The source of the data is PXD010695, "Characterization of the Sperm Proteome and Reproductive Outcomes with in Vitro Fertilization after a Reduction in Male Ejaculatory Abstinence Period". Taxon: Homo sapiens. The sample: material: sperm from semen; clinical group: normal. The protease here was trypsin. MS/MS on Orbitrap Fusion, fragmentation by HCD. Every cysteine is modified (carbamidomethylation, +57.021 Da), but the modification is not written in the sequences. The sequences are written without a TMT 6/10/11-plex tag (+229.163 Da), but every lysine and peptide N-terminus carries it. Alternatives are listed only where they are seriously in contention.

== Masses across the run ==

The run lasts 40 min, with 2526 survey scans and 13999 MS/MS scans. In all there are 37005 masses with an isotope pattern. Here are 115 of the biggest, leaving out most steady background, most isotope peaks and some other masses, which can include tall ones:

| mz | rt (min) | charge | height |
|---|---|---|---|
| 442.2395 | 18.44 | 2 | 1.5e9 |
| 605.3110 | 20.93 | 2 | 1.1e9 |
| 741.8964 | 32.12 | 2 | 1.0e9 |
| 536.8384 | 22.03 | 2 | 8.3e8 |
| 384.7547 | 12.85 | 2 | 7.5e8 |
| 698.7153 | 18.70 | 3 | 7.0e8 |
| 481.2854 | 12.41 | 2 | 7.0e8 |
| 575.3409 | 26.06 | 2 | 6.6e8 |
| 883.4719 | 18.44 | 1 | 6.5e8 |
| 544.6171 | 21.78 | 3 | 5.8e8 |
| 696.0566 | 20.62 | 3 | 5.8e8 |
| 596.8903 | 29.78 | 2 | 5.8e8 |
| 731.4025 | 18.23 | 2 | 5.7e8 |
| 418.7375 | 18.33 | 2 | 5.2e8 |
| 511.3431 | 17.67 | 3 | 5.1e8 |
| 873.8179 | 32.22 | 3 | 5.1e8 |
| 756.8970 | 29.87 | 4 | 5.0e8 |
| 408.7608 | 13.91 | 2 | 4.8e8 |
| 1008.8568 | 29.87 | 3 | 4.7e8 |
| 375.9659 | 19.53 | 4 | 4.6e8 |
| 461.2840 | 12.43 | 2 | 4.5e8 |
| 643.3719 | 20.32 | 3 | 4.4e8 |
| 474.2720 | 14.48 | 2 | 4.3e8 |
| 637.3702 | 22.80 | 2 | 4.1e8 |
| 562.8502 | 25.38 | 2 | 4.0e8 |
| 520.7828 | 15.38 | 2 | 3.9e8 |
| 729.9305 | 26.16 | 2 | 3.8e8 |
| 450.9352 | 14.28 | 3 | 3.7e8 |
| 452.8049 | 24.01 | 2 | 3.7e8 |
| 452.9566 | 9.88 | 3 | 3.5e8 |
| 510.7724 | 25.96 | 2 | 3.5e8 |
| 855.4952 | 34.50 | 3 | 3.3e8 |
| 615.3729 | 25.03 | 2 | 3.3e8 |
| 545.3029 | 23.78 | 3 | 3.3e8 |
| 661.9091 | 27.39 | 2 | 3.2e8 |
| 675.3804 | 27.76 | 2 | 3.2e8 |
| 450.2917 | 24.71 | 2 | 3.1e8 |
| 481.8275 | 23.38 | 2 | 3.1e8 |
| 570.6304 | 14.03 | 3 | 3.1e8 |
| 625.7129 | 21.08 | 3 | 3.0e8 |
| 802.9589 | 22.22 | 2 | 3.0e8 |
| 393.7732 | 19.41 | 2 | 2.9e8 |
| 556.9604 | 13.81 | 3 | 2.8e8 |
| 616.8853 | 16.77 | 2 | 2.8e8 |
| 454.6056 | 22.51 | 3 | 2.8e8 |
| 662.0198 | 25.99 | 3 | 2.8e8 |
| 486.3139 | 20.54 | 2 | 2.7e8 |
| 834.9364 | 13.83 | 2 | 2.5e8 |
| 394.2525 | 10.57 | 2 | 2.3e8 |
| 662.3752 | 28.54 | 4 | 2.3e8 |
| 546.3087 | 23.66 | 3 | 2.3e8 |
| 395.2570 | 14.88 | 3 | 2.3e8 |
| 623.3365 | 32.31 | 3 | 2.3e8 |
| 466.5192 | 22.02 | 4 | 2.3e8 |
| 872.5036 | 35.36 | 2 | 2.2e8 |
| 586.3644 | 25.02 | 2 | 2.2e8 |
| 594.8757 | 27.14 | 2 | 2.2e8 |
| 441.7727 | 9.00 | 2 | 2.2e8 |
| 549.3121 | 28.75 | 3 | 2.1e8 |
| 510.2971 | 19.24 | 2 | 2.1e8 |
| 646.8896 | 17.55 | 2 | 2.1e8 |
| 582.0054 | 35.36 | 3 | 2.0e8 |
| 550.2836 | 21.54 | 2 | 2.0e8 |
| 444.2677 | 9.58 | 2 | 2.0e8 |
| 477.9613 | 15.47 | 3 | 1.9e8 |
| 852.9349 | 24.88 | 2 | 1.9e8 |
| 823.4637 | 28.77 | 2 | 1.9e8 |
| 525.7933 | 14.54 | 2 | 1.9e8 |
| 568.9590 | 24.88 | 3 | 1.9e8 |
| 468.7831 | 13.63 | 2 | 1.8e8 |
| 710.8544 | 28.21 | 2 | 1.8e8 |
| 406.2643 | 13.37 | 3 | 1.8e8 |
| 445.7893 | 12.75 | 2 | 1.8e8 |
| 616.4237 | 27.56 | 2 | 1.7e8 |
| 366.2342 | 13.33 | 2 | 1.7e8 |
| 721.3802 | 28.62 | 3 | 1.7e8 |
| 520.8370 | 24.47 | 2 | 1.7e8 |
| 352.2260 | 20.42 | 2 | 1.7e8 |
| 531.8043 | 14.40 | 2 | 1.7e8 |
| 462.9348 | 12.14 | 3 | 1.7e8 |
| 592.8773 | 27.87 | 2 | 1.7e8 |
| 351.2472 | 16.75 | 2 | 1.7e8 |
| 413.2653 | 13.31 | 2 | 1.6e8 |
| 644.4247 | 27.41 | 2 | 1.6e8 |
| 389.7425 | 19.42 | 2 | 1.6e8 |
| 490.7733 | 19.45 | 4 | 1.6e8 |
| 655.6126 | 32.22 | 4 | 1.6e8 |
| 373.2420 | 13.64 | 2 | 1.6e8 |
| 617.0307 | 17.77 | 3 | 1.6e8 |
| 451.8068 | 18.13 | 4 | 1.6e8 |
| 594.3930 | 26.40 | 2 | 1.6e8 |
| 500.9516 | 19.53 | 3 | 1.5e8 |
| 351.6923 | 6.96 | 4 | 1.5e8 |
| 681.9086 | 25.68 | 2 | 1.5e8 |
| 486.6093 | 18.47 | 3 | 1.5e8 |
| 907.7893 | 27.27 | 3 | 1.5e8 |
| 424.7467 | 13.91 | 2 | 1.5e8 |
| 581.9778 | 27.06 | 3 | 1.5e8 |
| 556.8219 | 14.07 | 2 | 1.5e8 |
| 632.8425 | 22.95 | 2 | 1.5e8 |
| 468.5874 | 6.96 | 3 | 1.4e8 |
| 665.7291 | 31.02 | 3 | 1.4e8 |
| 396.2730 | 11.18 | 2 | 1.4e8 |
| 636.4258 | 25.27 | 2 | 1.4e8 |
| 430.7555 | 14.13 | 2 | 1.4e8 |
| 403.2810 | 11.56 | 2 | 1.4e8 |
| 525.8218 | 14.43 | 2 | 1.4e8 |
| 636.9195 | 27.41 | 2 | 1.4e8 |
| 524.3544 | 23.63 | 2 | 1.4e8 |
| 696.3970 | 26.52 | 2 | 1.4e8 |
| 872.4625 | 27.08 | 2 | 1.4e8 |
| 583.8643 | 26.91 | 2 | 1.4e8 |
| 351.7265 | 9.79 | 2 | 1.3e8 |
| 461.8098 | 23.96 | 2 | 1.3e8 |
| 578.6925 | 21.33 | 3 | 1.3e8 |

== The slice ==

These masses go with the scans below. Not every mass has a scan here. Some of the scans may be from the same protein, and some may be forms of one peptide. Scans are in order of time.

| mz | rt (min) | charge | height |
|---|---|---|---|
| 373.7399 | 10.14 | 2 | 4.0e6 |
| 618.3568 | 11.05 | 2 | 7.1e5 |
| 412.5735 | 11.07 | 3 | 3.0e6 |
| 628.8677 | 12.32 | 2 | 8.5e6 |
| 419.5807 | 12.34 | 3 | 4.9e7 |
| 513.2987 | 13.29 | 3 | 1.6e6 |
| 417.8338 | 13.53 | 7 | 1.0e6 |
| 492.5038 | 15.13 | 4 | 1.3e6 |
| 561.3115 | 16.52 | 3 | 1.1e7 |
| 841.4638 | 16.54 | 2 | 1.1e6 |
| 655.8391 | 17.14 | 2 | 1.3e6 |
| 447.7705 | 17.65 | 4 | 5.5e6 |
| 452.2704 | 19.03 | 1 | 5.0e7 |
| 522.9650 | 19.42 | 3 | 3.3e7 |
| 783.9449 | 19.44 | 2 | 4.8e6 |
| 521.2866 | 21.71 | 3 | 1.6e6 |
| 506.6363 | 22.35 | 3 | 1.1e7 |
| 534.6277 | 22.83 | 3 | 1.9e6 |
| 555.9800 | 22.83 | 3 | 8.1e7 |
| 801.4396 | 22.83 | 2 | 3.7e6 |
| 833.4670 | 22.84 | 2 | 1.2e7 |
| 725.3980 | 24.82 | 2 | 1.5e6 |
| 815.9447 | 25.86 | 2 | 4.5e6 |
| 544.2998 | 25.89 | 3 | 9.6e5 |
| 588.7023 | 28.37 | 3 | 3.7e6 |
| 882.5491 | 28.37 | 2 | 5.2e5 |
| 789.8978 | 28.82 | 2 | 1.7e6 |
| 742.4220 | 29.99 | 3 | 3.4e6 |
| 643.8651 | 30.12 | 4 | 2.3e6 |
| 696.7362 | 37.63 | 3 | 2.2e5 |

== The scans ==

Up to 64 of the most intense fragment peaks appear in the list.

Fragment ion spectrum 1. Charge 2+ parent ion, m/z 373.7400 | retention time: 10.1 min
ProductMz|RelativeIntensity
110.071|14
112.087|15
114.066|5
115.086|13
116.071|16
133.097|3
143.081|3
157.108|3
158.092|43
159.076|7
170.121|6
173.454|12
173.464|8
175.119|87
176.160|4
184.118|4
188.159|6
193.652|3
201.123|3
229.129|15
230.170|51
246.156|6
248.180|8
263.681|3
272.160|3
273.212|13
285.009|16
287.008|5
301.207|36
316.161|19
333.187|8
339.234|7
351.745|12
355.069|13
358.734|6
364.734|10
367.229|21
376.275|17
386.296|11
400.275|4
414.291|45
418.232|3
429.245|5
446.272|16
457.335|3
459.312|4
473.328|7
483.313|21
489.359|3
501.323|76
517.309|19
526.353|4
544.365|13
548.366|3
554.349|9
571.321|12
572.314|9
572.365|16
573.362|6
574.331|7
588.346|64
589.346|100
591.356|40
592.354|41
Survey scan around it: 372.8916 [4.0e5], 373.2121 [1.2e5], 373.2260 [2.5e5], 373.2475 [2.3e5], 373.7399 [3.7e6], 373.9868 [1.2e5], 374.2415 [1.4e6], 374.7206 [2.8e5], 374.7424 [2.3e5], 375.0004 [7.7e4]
Proposed peptide: no reliable match

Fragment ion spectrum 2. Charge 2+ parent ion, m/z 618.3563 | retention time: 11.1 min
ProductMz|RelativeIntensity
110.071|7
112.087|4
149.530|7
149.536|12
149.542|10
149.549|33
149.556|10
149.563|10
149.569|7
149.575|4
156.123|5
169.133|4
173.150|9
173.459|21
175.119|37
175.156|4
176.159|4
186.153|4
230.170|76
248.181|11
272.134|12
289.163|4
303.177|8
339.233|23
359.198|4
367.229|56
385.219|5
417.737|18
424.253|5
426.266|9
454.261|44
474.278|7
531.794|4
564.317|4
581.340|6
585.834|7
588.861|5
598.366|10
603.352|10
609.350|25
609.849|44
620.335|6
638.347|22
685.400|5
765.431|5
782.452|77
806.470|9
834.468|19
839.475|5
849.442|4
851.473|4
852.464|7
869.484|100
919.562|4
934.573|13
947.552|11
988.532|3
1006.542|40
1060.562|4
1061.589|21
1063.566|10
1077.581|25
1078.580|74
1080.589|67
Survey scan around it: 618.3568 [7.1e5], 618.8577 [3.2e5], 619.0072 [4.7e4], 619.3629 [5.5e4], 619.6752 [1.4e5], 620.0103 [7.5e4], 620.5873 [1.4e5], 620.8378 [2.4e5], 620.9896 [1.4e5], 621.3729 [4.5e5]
Proposed peptide: HSPSPVLNR
Match probability: 0.99
Source protein: Spermatogenesis-associated protein 6 (SPATA6, Q9NWH7)
Ions assigned: 175.119 y1; 289.163 y2; 598.366 y5; 685.400 y6; 782.452 y7; 869.484 y8; 367.229 b1; 454.261 b2; 638.347 b4; 834.468 b6; 417.737 b6++; 947.552 b7; 474.278 b7++; 1061.589 b8; 272.134 y2-NH3; 385.219 y3-NH3; 581.340 y5-NH3; 765.431 y7-NH3; 851.473 y8-H2O; 852.464 y8-NH3; 620.335 b4-H2O; 359.198 b5-H2O++; 339.233 a1; 426.266 a2; 806.470 a6; 919.562 a7; 609.350 p-H2O++; 609.849 p-NH3++; 424.253 PVLN internal; 110.071 immonium H; 112.087 immonium R-NH3; 230.170 tag ion

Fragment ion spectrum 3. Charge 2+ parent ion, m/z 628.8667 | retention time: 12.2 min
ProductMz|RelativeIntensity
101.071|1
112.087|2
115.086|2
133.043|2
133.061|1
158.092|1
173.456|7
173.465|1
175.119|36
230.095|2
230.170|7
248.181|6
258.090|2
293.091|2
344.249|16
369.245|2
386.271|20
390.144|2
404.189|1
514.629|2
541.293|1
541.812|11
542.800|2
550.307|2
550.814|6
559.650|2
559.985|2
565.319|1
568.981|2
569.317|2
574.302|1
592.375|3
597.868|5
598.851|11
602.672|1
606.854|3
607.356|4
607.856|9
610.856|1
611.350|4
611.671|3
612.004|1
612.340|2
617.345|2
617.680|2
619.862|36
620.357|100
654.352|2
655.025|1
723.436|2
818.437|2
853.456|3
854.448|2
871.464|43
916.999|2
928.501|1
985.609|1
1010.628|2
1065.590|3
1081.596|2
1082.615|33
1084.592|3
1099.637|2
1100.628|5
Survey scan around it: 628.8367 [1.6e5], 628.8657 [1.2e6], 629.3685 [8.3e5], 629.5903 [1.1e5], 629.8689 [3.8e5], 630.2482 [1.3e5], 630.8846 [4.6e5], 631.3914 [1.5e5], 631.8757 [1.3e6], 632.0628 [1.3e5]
Proposed peptide: RPTVGIGGDR
Match probability: 0.90
Source protein: EF-hand domain-containing protein 1 (EFHC1, Q5JVL4)
Ions assigned: 175.119 y1; 404.189 y4; 871.464 y9; 386.271 b1; 1082.615 b9; 541.812 b9++; 158.092 y1-NH3; 853.456 y9-H2O; 723.436 b5-NH3; 1065.590 b9-NH3; 619.862 p-H2O++; 620.357 p-NH3++; 112.087 immonium R-NH3; 230.170 tag ion

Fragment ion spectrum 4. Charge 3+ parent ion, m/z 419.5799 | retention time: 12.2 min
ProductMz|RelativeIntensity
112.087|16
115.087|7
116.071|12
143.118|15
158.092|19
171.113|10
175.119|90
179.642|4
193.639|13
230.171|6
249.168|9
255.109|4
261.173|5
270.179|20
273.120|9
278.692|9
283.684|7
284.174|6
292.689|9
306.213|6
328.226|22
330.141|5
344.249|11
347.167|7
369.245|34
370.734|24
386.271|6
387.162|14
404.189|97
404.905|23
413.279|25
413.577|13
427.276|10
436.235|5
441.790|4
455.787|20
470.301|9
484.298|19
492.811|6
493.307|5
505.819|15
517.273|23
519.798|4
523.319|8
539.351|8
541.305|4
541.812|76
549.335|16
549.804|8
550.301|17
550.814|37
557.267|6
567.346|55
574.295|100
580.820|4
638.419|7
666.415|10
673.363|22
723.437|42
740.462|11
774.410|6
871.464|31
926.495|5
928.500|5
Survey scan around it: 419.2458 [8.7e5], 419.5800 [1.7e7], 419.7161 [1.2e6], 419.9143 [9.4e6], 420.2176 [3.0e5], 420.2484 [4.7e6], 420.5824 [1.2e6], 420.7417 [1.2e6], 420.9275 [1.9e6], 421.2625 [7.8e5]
The same neutral mass as scan 3, in a different charge state and at about the same time. Recurring here: that scan's b1, b9++, y1, y4 and y9.
Proposed peptide: RPTVGIGGDR
Match probability: 0.99
Source protein: EF-hand domain-containing protein 1 (EFHC1, Q5JVL4)
Ions assigned: 175.119 y1; 347.167 y3; 404.189 y4; 517.273 y5; 574.295 y6; 673.363 y7; 774.410 y8; 871.464 y9; 436.235 y9++; 386.271 b1; 193.639 b1++; 292.689 b3++; 740.462 b5; 370.734 b5++; 427.276 b6++; 455.787 b7++; 484.298 b8++; 541.812 b9++; 158.092 y1-NH3; 273.120 y2-NH3; 330.141 y3-NH3; 387.162 y4-NH3; 557.267 y6-NH3; 567.346 b3-NH3; 283.684 b3-H2O++; 284.174 b3-NH3++; 666.415 b4-NH3; 723.437 b5-NH3; 413.577 p-H2O+++; 143.118 GI-CO internal; 171.113 GI internal; 270.179 VGI internal; 112.087 immonium R-NH3; 230.171 tag ion

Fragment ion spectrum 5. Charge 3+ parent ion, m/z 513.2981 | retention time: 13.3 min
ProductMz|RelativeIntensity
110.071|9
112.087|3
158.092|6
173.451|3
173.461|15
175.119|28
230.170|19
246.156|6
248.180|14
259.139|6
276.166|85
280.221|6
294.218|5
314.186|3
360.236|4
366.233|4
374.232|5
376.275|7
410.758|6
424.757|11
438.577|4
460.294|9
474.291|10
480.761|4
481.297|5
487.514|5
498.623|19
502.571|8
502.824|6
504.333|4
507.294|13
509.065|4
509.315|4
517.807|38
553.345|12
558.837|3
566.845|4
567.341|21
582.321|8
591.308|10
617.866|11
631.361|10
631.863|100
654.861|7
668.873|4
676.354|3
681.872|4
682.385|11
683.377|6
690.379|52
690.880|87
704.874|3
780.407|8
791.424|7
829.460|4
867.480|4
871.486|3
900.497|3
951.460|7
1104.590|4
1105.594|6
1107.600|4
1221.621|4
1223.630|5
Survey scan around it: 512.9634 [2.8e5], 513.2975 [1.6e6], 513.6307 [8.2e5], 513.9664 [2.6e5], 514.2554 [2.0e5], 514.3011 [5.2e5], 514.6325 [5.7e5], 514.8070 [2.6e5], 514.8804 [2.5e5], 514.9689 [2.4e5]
Proposed peptide: KCTVSVETR
Match probability: 0.99
Source protein: Unconventional myosin-Id (MYO1D, O94832)
Ions assigned: 175.119 y1; 276.166 y2; 591.308 y5; 690.379 y6; 791.424 y7; 951.460 y8; 294.218 b1++; 374.232 b2++; 424.757 b3++; 474.291 b4++; 517.807 b5++; 567.341 b6++; 631.863 b7++; 682.385 b8++; 158.092 y1-NH3; 259.139 y2-NH3; 507.294 p-H2O+++; 112.087 immonium R-NH3; 230.170 tag ion

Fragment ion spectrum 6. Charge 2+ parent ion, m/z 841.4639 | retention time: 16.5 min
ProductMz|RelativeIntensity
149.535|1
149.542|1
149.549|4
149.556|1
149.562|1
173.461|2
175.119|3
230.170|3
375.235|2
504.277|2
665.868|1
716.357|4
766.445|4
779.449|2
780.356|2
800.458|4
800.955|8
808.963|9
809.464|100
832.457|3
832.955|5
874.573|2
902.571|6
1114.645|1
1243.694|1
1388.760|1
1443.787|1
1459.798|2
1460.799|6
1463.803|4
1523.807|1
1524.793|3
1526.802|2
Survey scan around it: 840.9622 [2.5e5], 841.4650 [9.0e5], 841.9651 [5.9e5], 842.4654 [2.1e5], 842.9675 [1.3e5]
Proposed peptide: SLKDM(ox)EESIR
Match probability: 0.90
Source protein: Glucosidase 2 subunit beta (PRKCSH, P14314)
Ions assigned: 175.119 y1; 375.235 y3; 504.277 y4; 780.356 y6; 902.571 b4; 716.357 y6-CH4SO; 1114.645 b6-CH4SO; 1243.694 b7-CH4SO; 874.573 a4; 809.464 p-CH4SO++; 832.457 p-H2O++; 832.955 p-NH3++; 230.170 tag ion

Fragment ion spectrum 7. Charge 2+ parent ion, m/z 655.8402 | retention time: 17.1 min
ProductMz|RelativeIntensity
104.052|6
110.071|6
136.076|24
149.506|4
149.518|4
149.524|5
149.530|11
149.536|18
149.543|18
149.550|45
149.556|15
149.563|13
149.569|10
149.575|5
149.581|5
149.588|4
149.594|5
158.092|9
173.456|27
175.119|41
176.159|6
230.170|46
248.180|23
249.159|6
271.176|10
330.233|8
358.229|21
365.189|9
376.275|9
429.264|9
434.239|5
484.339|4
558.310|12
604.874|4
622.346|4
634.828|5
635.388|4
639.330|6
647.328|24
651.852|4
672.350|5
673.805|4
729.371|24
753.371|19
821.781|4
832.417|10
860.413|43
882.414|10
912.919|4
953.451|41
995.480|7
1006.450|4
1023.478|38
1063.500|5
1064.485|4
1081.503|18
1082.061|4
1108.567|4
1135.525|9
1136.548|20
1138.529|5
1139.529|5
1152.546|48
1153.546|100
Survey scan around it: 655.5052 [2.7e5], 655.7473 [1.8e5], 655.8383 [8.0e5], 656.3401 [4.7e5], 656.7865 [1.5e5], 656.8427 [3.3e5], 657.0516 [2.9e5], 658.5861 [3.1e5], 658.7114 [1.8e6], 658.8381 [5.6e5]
Proposed peptide: QAENGMYIR
Match probability: 0.99
Source protein: Multifunctional protein CAD (CAD, P27708)
Ions assigned: 175.119 y1; 639.330 y5; 753.371 y6; 882.414 y7; 953.451 y8; 358.229 b1; 429.264 b2; 558.310 b3; 672.350 b4; 729.371 b5; 860.413 b6; 1023.478 b7; 158.092 y1-NH3; 271.176 y2-NH3; 434.239 y3-NH3; 1006.450 b7-NH3; 330.233 a1; 832.417 a6; 995.480 a7; 647.328 p-NH3++; 104.052 immonium M; 136.076 immonium Y; 230.170 tag ion

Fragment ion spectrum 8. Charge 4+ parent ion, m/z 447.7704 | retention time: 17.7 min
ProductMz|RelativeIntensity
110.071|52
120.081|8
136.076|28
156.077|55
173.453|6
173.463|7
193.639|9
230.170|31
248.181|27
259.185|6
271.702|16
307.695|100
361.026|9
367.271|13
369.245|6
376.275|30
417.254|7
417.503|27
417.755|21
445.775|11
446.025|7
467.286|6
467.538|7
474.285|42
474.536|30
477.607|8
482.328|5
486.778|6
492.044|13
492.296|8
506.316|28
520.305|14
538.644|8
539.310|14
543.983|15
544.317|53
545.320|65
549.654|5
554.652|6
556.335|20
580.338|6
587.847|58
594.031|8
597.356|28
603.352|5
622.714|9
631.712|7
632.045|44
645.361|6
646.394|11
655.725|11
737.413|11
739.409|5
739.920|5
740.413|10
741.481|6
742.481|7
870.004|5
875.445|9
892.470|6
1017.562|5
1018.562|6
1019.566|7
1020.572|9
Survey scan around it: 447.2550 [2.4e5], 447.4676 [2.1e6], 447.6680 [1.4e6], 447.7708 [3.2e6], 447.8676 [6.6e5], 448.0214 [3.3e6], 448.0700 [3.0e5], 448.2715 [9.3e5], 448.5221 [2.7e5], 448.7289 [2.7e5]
Proposed peptide: RLDYDYKK
Match probability: 0.99
Source protein: Endophilin-A3 (SH3GL3, Q99963)
Ions assigned: 376.275 y1; 367.271 y2++; 506.316 y4++; 587.847 y5++; 645.361 y6++; 193.639 b1++; 307.695 b3++; 892.470 b5; 482.328 b2-NH3; 597.356 b3-NH3; 875.445 b5-NH3; 136.076 immonium Y; 230.170 tag ion

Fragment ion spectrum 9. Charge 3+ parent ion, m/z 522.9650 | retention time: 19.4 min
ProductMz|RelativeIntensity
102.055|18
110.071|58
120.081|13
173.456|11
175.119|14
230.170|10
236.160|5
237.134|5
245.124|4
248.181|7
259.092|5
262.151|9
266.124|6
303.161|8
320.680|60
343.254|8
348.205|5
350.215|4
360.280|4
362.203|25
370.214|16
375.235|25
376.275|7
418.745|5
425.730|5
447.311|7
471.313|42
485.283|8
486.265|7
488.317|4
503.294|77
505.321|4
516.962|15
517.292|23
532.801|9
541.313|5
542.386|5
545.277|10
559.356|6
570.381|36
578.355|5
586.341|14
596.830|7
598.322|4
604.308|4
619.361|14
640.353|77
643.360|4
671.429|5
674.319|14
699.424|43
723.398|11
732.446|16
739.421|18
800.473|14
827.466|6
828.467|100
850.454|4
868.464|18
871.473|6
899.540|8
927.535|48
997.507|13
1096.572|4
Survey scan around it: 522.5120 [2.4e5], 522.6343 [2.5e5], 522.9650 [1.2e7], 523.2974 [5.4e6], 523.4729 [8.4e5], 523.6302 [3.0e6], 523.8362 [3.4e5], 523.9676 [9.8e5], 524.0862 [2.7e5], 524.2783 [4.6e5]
Proposed peptide: LQVEEVHQLSR
Match probability: 0.99
Source protein: Diablo IAP-binding mitochondrial protein (DIABLO, Q9NR28)
Ions assigned: 175.119 y1; 262.151 y2; 375.235 y3; 503.294 y4; 640.353 y5; 320.680 y5++; 739.421 y6; 370.214 y6++; 868.464 y7; 997.507 y8; 1096.572 y9; 343.254 b1; 471.313 b2; 570.381 b3; 699.424 b4; 828.467 b5; 927.535 b6; 532.801 b7++; 596.830 b8++; 245.124 y2-NH3; 485.283 y4-H2O; 486.265 y4-NH3; 850.454 y7-H2O; 425.730 y7-H2O++; 604.308 y10-NH3++; 542.386 a3; 671.429 a4; 800.473 a5; 899.540 a6; 516.962 p-H2O+++; 517.292 p-NH3+++; 237.134 VH internal; 259.092 EE internal; 266.124 HQ internal; 102.055 immonium E; 110.071 immonium H; 230.170 tag ion
Probable co-eluting peptide: QVEHILNEK/3 at m/z 523.31, with 376.275 y1; 505.321 y2; 586.341 b3; 619.361 y3; 723.398 b4; 732.446 y4

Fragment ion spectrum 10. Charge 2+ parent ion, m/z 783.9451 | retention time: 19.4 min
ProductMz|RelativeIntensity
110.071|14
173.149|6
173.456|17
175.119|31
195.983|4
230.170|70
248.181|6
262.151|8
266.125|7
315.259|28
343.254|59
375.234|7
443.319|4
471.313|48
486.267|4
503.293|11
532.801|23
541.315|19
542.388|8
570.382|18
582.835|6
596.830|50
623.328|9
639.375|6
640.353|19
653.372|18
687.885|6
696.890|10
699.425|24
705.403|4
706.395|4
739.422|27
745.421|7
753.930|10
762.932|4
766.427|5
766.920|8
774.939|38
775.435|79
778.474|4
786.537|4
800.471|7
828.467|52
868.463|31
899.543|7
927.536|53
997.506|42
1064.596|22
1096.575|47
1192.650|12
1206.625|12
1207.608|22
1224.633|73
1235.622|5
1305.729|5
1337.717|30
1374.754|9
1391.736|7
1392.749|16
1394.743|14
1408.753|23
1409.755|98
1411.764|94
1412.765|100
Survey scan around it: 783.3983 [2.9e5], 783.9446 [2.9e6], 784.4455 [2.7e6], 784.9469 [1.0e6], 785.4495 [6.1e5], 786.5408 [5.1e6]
Same neutral mass as scan 9, in a different charge state and at about the same time. Recurring here: that scan's y2, y3, y4, y5, y6, y7, y8 and y9.
Proposed peptide: LQVEEVHQLSR
Match probability: 0.99
Source protein: Diablo IAP-binding mitochondrial protein (DIABLO, Q9NR28)
Ions assigned: 175.119 y1; 262.151 y2; 375.234 y3; 503.293 y4; 640.353 y5; 739.422 y6; 868.463 y7; 997.506 y8; 1096.575 y9; 1224.633 y10; 343.254 b1; 471.313 b2; 570.382 b3; 699.425 b4; 828.467 b5; 927.536 b6; 1064.596 b7; 532.801 b7++; 1192.650 b8; 596.830 b8++; 1305.729 b9; 653.372 b9++; 696.890 b10++; 486.267 y4-NH3; 623.328 y5-NH3; 1206.625 y10-H2O; 1207.608 y10-NH3; 1374.754 b10-H2O; 687.885 b10-H2O++; 315.259 a1; 443.319 a2; 542.388 a3; 800.471 a5; 899.543 a6; 774.939 p-H2O++; 775.435 p-NH3++; 266.125 HQ internal; 110.071 immonium H; 230.170 tag ion

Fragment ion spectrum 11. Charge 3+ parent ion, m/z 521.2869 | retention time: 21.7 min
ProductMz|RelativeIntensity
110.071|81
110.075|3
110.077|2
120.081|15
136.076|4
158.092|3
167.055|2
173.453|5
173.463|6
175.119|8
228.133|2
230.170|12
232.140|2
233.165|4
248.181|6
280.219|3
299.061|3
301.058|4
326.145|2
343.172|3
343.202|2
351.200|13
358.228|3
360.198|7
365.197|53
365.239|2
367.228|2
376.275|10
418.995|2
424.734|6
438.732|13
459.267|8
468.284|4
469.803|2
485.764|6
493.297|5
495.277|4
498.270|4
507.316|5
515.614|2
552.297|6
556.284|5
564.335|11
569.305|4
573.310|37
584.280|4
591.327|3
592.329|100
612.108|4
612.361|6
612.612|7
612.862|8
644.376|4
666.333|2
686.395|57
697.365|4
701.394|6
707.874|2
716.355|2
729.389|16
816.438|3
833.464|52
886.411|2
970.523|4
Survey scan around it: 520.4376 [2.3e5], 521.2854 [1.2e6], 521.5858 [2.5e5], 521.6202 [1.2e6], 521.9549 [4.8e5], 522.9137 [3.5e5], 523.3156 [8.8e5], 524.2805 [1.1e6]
Proposed peptide: AGYAHFLNVQGR
Match probability: 0.99
Source protein: Iron-sulfur cluster assembly factor IBA57, mitochondrial (IBA57, Q5T440)
Ions assigned: 175.119 y1; 232.140 y2; 360.198 y3; 459.267 y4; 573.310 y5; 686.395 y6; 833.464 y7; 970.523 y8; 485.764 y8++; 358.228 b2; 592.329 b4; 729.389 b5; 365.197 b5++; 438.732 b6++; 495.277 b7++; 552.297 b8++; 158.092 y1-NH3; 343.172 y3-NH3; 556.284 y5-NH3; 816.438 y7-NH3; 493.297 a3; 564.335 a4; 701.394 a5; 515.614 p-NH3+++; 228.133 LN internal; 110.071 immonium H; 120.081 immonium F; 136.076 immonium Y; 230.170 tag ion

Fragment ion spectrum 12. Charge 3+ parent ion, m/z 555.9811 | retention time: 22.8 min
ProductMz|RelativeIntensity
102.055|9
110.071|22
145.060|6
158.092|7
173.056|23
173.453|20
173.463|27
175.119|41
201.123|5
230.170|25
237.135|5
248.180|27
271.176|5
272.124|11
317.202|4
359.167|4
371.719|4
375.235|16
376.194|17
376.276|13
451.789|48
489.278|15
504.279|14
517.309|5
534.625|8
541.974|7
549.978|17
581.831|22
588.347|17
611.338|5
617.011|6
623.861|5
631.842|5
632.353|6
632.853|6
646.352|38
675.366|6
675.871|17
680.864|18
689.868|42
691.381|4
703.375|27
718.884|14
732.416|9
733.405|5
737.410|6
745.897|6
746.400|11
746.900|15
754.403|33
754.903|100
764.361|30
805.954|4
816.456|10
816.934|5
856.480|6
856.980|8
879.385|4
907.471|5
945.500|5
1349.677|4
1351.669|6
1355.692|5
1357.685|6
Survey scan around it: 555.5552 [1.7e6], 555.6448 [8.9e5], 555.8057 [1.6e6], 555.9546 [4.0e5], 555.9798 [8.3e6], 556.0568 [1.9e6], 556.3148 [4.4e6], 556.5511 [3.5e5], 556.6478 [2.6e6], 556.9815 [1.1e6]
Compared with scan 6, the neutral mass is about 15.99 Da lighter. Recurring here: scan 6's y1, y3 and y4. Shifted by that mass: scan 6's y6 to 764.361.
Proposed peptide: SLKDMEESIR
Match probability: 0.99
Source protein: Glucosidase 2 subunit beta (PRKCSH, P14314)
Ions assigned: 175.119 y1; 375.235 y3; 504.279 y4; 764.361 y6; 879.385 y7; 675.366 y9++; 317.202 b1; 451.789 b4++; 517.309 b5++; 581.831 b6++; 646.352 b7++; 689.868 b8++; 158.092 y1-NH3; 271.176 y2-NH3; 680.864 b8-H2O++; 737.410 b9-H2O++; 549.978 p-H2O+++; 102.055 immonium E; 230.170 tag ion

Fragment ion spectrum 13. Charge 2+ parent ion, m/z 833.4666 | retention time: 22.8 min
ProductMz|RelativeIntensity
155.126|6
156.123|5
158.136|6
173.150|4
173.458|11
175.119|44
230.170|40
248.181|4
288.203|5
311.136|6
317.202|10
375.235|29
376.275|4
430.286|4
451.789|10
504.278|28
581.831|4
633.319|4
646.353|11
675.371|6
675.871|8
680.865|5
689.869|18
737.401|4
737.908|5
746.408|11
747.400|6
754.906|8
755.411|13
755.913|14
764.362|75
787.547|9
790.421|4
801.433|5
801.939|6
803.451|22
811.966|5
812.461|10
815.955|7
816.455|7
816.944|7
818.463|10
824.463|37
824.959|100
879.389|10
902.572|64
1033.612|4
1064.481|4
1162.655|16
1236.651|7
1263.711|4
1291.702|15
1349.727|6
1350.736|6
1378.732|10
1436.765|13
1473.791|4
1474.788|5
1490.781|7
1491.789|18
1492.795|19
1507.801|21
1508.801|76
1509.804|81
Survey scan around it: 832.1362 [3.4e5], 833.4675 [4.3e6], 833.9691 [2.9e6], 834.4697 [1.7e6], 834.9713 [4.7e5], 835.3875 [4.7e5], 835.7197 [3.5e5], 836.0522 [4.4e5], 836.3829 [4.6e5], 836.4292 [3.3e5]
Same neutral mass as scan 12, in a different charge state and at about the same time. Shared peaks include scan 12's b7++, b8++, y1, y3, y4, y6, y7 and y9++.
Proposed peptide: SLKDMEESIR
Match probability: 0.99
Source protein: Glucosidase 2 subunit beta (PRKCSH, P14314)
Ions assigned: 175.119 y1; 288.203 y2; 375.235 y3; 504.278 y4; 633.319 y5; 764.362 y6; 879.389 y7; 1236.651 y8; 1349.727 y9; 675.371 y9++; 317.202 b1; 430.286 b2; 787.547 b3; 902.572 b4; 1033.612 b5; 1162.655 b6; 581.831 b6++; 1291.702 b7; 646.353 b7++; 1378.732 b8; 689.869 b8++; 746.408 b9++; 680.865 b8-H2O++; 1473.791 b9-H2O; 1474.788 b9-NH3; 737.401 b9-H2O++; 1263.711 a7; 1350.736 a8; 824.463 p-H2O++; 824.959 p-NH3++; 230.170 tag ion; 675.871 y9++ isotope; 737.908 b9-H2O++ isotope

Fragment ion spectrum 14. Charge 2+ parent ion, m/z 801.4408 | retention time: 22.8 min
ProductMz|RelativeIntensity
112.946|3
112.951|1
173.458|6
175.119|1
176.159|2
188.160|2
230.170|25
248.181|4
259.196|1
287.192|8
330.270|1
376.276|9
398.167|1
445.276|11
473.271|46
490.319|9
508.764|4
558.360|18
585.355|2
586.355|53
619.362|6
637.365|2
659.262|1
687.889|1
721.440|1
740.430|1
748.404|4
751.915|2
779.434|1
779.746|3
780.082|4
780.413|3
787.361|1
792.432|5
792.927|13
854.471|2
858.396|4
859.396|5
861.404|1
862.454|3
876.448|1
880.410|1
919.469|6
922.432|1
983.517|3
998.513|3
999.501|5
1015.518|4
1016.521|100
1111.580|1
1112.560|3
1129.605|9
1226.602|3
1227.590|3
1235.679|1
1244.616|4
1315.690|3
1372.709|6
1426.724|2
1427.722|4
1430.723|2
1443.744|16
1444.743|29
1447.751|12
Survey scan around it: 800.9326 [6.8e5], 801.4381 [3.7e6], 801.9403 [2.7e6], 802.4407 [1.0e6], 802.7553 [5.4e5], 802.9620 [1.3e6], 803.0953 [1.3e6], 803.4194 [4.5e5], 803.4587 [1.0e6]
Proposed peptide: GWIPGNEENK
Match probability: 0.99
Source protein: Myoferlin (MYOF, Q9NZM1)
Ions assigned: 376.276 y1; 490.319 y2; 619.362 y3; 748.404 y4; 862.454 y5; 919.469 y6; 1016.521 y7; 508.764 y7++; 1129.605 y8; 1315.690 y9; 287.192 b1; 473.271 b2; 586.355 b3; 740.430 b5; 854.471 b6; 983.517 b7; 1112.560 b8; 1226.602 b9; 998.513 y7-H2O; 999.501 y7-NH3; 259.196 a1; 445.276 a2; 558.360 a3; 792.432 p-H2O++; 792.927 p-NH3++; 398.167 PGNE internal; 230.170 tag ion

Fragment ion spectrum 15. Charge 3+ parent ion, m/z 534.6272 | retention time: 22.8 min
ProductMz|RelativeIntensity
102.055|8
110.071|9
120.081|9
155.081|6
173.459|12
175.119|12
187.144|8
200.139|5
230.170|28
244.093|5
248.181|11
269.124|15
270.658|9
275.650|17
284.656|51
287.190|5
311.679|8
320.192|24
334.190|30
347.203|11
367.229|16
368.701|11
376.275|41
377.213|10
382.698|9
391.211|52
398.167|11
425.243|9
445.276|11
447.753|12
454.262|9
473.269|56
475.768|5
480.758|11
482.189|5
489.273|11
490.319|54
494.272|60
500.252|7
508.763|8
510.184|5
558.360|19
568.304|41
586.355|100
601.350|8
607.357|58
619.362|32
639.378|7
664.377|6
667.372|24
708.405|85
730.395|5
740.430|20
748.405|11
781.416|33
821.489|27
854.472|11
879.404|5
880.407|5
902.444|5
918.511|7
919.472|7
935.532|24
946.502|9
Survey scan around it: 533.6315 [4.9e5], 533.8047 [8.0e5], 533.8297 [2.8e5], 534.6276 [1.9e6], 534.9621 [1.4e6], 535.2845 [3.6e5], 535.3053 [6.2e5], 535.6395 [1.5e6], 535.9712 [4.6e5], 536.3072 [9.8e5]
The same neutral mass as scan 14, at another charge and at about the same time. Shared peaks include scan 14's b5, b6, y1, y2, y3, y4, y6 and y7++.
Proposed peptide: GWIPGNEENK
Match probability: 0.99
Source protein: Myoferlin (MYOF, Q9NZM1)
Ions assigned: 376.275 y1; 490.319 y2; 619.362 y3; 748.405 y4; 919.472 y6; 508.763 y7++; 287.190 b1; 473.269 b2; 586.355 b3; 740.430 b5; 854.472 b6; 601.350 y3-H2O; 730.395 y4-H2O; 902.444 y6-NH3; 500.252 y7-NH3++; 445.276 a2; 558.360 a3; 269.124 PGN internal; 398.167 PGNE internal; 102.055 immonium E; 230.170 tag ion
Probable co-eluting peptide: HSNVNLTIFTAR/3 at m/z 534.64, with 175.119 y1; 347.203 y3; 454.262 b2; 494.272 y4; 568.304 b3; 607.357 y5; 667.372 b4; 708.405 y6; 781.416 b5; 821.489 y7; 935.532 y8

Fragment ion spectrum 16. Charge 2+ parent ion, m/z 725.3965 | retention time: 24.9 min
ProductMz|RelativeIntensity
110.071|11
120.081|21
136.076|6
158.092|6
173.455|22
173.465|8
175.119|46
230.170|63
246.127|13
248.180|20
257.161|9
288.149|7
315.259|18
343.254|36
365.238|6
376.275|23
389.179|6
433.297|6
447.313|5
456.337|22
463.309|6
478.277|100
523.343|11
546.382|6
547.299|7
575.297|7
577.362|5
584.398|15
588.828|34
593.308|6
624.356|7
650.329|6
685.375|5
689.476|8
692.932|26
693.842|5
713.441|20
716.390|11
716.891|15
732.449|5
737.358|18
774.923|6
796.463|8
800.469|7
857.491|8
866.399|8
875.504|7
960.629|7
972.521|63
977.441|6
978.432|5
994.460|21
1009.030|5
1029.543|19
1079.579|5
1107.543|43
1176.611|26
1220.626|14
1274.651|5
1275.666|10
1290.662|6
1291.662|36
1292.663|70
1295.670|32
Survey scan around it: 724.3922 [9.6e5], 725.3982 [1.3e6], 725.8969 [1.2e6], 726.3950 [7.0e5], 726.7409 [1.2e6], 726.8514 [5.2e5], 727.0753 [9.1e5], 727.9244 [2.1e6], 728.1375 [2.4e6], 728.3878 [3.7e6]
Proposed peptide: LLQESGN(deam)GFVR
Match probability: 0.99
Source protein: 1-phosphatidylinositol 4,5-bisphosphate phosphodiesterase delta-1 (PLCD1, P51178)
Ions assigned: 175.119 y1; 478.277 y4; 593.308 y5; 650.329 y6; 737.358 y7; 866.399 y8; 994.460 y9; 1107.543 y10; 343.254 b1; 456.337 b2; 584.398 b3; 713.441 b4; 800.469 b5; 857.491 b6; 972.521 b7; 1029.543 b8; 1176.611 b9; 158.092 y1-NH3; 257.161 y2-NH3; 977.441 y9-NH3; 315.259 a1; 716.390 p-H2O++; 716.891 p-NH3++; 120.081 immonium F; 230.170 tag ion

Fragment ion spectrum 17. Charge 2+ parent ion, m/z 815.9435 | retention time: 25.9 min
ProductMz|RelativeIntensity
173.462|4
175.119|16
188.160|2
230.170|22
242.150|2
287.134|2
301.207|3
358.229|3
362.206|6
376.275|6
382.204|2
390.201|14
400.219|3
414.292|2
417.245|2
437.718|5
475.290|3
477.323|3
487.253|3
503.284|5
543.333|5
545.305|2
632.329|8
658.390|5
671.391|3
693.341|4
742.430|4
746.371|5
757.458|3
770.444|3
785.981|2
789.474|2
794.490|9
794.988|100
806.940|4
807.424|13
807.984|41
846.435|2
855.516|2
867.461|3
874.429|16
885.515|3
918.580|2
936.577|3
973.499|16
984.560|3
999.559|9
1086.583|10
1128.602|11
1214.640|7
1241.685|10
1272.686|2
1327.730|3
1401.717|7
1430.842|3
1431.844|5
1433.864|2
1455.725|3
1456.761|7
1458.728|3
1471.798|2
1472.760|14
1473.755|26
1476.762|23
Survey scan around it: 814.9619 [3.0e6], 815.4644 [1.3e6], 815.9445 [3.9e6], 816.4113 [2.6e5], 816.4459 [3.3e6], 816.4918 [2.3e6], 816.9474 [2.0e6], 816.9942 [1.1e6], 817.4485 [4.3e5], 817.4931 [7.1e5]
Proposed peptide: CIENQVLQLER
Match probability: 0.99
Source protein: Glutamine-dependent NAD(+) synthetase (NADSYN1, Q6IA69)
Ions assigned: 175.119 y1; 417.245 y3; 545.305 y4; 658.390 y5; 757.458 y6; 885.515 y7; 999.559 y8; 1128.602 y9; 1241.685 y10; 390.201 b1; 503.284 b2; 632.329 b3; 746.371 b4; 874.429 b5; 973.499 b6; 1086.583 b7; 1214.640 b8; 1327.730 b9; 1456.761 b10; 287.134 y2-NH3; 400.219 y3-NH3; 362.206 a1; 475.290 a2; 846.435 a5; 806.940 p-H2O++; 807.424 p-NH3++; 230.170 tag ion

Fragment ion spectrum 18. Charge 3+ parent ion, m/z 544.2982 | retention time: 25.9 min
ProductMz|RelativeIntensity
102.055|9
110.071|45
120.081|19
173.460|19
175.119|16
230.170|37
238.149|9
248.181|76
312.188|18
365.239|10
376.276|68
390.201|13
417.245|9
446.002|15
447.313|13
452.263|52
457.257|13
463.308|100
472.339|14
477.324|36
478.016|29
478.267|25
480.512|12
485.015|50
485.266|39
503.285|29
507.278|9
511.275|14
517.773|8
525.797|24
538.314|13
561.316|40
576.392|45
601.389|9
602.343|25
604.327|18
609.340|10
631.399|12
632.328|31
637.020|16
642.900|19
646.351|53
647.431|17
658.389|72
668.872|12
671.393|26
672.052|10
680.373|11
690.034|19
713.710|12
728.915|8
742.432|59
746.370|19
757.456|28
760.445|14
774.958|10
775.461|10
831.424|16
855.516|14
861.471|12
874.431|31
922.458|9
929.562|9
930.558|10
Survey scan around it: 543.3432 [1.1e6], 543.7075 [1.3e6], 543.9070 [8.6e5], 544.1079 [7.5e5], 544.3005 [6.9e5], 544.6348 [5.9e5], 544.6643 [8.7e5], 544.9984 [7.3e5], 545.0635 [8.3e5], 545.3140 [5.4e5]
Same neutral mass as scan 17, in a different charge state and at about the same time. Shared peaks include scan 17's b2, b3, b4, b5, y1, y3, y5 and y6.
Proposed peptide: CIENQVLQLER
Match probability: 0.99
Source protein: Glutamine-dependent NAD(+) synthetase (NADSYN1, Q6IA69)
Ions assigned: 175.119 y1; 417.245 y3; 658.389 y5; 757.456 y6; 390.201 b1; 503.285 b2; 632.328 b3; 746.370 b4; 874.431 b5; 604.327 a3; 102.055 immonium E; 230.170 tag ion

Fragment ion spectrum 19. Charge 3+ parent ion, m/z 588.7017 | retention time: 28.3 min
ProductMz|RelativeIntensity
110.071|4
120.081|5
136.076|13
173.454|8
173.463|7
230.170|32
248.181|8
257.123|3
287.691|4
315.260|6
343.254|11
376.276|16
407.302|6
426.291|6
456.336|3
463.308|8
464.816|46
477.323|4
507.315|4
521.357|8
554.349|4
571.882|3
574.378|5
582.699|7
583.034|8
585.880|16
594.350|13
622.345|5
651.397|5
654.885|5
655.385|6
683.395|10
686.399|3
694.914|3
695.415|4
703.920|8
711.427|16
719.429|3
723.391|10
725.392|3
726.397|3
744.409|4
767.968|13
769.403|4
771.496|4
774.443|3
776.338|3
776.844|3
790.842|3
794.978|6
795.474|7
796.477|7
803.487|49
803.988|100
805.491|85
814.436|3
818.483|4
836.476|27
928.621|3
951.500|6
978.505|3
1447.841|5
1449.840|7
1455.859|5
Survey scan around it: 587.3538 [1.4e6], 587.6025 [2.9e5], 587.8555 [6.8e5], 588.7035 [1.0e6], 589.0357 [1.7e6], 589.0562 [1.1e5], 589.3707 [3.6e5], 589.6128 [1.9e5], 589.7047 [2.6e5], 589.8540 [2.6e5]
Proposed peptide: ILKDLEMSK
Match probability: 0.99
Source protein: Diacylglycerol kinase alpha (DGKA, P23743)
Ions assigned: 376.276 y1; 463.308 y2; 594.350 y3; 723.391 y4; 836.476 y5; 951.500 y6; 654.885 y7++; 711.427 y8++; 343.254 b1; 456.336 b2; 407.302 b3++; 928.621 b4; 464.816 b4++; 521.357 b5++; 585.880 b6++; 651.397 b7++; 694.914 b8++; 686.399 b8-NH3++; 315.260 a1; 582.699 p-H2O+++; 583.034 p-NH3+++; 230.170 tag ion; 655.385 y7++ isotope; 695.415 b8++ isotope

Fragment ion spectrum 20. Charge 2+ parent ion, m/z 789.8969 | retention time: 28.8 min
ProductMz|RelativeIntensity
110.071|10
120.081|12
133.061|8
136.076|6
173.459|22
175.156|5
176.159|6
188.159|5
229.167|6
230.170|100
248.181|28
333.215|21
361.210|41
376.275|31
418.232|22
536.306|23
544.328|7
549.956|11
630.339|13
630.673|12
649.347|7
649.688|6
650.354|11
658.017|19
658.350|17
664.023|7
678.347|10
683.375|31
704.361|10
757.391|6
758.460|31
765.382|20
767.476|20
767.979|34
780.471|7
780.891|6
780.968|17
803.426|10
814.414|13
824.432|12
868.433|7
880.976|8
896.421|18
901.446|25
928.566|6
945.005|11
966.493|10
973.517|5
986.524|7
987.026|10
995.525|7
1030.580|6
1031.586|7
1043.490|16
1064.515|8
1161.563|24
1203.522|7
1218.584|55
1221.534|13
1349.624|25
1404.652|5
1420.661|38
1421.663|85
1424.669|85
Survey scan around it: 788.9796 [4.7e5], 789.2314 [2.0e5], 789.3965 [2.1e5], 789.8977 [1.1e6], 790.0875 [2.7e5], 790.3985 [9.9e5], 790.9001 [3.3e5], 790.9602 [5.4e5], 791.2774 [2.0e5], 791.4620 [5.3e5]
Proposed peptide: MGPYSMFCK
Match probability: 0.99
Source protein: Glutamine-dependent NAD(+) synthetase (NADSYN1, Q6IA69)
Ions assigned: 376.275 y1; 536.306 y2; 683.375 y3; 814.414 y4; 901.446 y5; 1064.515 y6; 1161.563 y7; 1218.584 y8; 361.210 b1; 418.232 b2; 678.347 b4; 765.382 b5; 896.421 b6; 1043.490 b7; 1203.522 b8; 333.215 a1; 650.354 a4; 780.891 p-H2O++; 120.081 immonium F; 136.076 immonium Y; 230.170 tag ion

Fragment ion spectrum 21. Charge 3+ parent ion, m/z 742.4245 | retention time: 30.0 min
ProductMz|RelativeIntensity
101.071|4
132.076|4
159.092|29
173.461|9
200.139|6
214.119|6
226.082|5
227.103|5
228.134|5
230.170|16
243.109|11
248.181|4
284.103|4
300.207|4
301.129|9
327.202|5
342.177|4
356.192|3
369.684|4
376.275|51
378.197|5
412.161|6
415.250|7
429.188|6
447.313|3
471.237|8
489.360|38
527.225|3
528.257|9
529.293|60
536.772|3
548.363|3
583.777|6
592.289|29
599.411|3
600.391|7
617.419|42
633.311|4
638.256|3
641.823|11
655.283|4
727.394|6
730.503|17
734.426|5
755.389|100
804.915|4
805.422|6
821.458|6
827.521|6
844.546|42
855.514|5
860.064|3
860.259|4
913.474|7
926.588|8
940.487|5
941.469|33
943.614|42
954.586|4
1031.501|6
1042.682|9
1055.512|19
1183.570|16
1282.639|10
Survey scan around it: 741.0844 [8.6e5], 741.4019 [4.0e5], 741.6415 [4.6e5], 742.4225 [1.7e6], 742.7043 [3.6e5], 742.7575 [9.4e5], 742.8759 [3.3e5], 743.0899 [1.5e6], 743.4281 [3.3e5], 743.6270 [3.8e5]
Proposed peptide: NANPEWNQVVNLQIK
Match probability: 0.90
Source protein: Myoferlin (MYOF, Q9NZM1)
Ions assigned: 376.275 y1; 489.360 y2; 617.419 y3; 730.503 y4; 844.546 y5; 943.614 y6; 1042.682 y7; 415.250 b2; 529.293 b3; 755.389 b5; 941.469 b6; 1055.512 b7; 1183.570 b8; 1282.639 b9; 599.411 y3-H2O; 600.391 y3-NH3; 827.521 y5-NH3; 926.588 y6-NH3; 727.394 a5; 913.474 a6; 200.139 QV-CO internal; 214.119 VN internal; 227.103 PE internal; 228.134 QV internal; 243.109 NQ internal; 301.129 WN internal; 327.202 QVV internal; 342.177 NQV internal; 356.192 NLQ internal; 429.188 WNQ internal; 527.225 NPEW internal; 528.257 WNQV internal; 655.283 PEWNQ internal; 101.071 immonium Q; 159.092 immonium W; 230.170 tag ion

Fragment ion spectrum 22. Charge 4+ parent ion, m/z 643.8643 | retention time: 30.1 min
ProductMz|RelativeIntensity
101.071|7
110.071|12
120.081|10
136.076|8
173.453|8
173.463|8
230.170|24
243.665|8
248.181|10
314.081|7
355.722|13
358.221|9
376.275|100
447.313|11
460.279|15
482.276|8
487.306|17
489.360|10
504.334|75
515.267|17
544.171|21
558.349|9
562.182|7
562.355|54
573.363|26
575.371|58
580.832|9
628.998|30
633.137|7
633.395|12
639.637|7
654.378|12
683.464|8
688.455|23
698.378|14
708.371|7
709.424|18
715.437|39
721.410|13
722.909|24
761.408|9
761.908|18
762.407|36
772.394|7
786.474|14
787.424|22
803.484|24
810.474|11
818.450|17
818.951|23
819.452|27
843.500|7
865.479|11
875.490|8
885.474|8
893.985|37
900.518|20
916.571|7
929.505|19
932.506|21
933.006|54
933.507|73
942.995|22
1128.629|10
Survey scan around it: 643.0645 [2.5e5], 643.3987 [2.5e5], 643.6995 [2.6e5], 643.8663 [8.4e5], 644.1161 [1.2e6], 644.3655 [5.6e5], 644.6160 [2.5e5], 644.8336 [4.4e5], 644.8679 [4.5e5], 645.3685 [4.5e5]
Proposed peptide: no peptide assigned

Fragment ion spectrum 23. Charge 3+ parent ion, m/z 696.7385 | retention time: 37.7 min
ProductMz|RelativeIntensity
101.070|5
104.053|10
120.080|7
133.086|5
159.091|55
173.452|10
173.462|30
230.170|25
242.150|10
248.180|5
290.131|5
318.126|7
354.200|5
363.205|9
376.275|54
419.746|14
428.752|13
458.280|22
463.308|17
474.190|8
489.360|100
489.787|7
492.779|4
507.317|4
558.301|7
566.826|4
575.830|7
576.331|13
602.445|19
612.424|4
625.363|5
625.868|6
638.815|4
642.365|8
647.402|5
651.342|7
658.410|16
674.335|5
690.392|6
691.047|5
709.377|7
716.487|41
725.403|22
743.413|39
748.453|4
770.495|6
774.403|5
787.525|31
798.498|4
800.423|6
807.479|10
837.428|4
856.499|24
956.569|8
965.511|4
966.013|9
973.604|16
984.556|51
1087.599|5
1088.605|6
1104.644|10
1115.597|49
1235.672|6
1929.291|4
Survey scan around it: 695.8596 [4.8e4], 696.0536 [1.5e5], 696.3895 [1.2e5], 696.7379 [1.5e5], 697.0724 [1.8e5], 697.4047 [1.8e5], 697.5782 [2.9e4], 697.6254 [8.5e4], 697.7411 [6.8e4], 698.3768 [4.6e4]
Proposed peptide: IDPSTLQMWANILK
Match probability: 0.99
Source protein: UDP-N-acetylglucosamine--peptide N-acetylglucosaminyltransferase 110 kDa subunit (OGT, O15294)
Ions assigned: 376.275 y1; 489.360 y2; 602.445 y3; 716.487 y4; 787.525 y5; 973.604 y6; 1104.644 y7; 458.280 b2; 642.365 b4; 743.413 b5; 856.499 b6; 984.556 b7; 1115.597 b8; 770.495 y5-NH3; 956.569 y6-NH3; 725.403 b5-H2O; 1087.599 a8; 242.150 LQ internal; 290.131 MW-CO internal; 318.126 MW internal; 101.070 immonium Q; 104.053 immonium M; 159.091 immonium W; 230.170 tag ion; 1088.605 a8 isotope

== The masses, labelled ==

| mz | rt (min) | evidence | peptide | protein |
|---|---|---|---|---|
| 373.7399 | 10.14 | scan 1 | unassigned | - |
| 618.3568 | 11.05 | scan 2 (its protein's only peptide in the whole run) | HSPSPVLNR | SPATA6 (rests on one peptide) |
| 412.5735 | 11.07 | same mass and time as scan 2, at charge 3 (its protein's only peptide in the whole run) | HSPSPVLNR | SPATA6 (rests on one peptide) |
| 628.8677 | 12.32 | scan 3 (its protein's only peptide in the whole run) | RPTVGIGGDR | EFHC1 (rests on one peptide) |
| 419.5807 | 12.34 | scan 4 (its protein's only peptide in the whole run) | RPTVGIGGDR | EFHC1 (rests on one peptide) |
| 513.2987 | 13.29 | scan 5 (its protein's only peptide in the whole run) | KCTVSVETR | MYO1D (rests on one peptide) |
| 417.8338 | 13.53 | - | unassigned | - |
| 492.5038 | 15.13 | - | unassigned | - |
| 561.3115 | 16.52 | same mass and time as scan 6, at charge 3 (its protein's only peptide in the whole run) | SLKDM(ox)EESIR | PRKCSH (rests on one peptide) |
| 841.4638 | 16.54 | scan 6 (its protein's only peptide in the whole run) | SLKDM(ox)EESIR | PRKCSH (rests on one peptide) |
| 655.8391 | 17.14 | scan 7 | QAENGMYIR | CAD |
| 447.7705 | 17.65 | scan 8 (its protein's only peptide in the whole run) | RLDYDYKK | SH3GL3 (rests on one peptide) |
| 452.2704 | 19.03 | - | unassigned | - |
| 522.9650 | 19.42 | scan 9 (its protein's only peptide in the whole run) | LQVEEVHQLSR | DIABLO (rests on one peptide) |
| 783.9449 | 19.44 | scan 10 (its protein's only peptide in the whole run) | LQVEEVHQLSR | DIABLO (rests on one peptide) |
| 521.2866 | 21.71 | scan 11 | AGYAHFLNVQGR | IBA57 |
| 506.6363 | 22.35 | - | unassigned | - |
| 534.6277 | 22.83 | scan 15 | GWIPGNEENK | MYOF |
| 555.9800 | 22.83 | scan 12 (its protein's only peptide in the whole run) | SLKDMEESIR | PRKCSH (rests on one peptide) |
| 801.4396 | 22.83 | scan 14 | GWIPGNEENK | MYOF |
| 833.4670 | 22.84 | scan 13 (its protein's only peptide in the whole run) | SLKDMEESIR | PRKCSH (rests on one peptide) |
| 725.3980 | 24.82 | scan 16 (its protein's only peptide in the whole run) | LLQESGN(deam)GFVR | PLCD1 (rests on one peptide) |
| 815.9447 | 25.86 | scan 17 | CIENQVLQLER | NADSYN1 |
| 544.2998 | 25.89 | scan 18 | CIENQVLQLER | NADSYN1 |
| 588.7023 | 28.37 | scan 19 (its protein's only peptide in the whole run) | ILKDLEMSK | DGKA (rests on one peptide) |
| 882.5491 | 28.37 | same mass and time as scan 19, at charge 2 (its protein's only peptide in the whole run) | ILKDLEMSK | DGKA (rests on one peptide) |
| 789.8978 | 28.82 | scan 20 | MGPYSMFCK | NADSYN1 |
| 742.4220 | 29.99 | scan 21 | NANPEWNQVVNLQIK | MYOF |
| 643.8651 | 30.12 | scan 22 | unassigned | - |
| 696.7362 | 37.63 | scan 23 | IDPSTLQMWANILK | OGT |

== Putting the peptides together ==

- Scans 14, 15 and 21: 2 peptides of Myoferlin (MYOF, Q9NZM1). These scans cover residues 416-430 and 1819-1828 of its 2061 residues.
- Scans 17, 18 and 20: 2 peptides of Glutamine-dependent NAD(+) synthetase (NADSYN1, Q6IA69). These scans cover residues 610-618 and 686-696 of its 706 residues.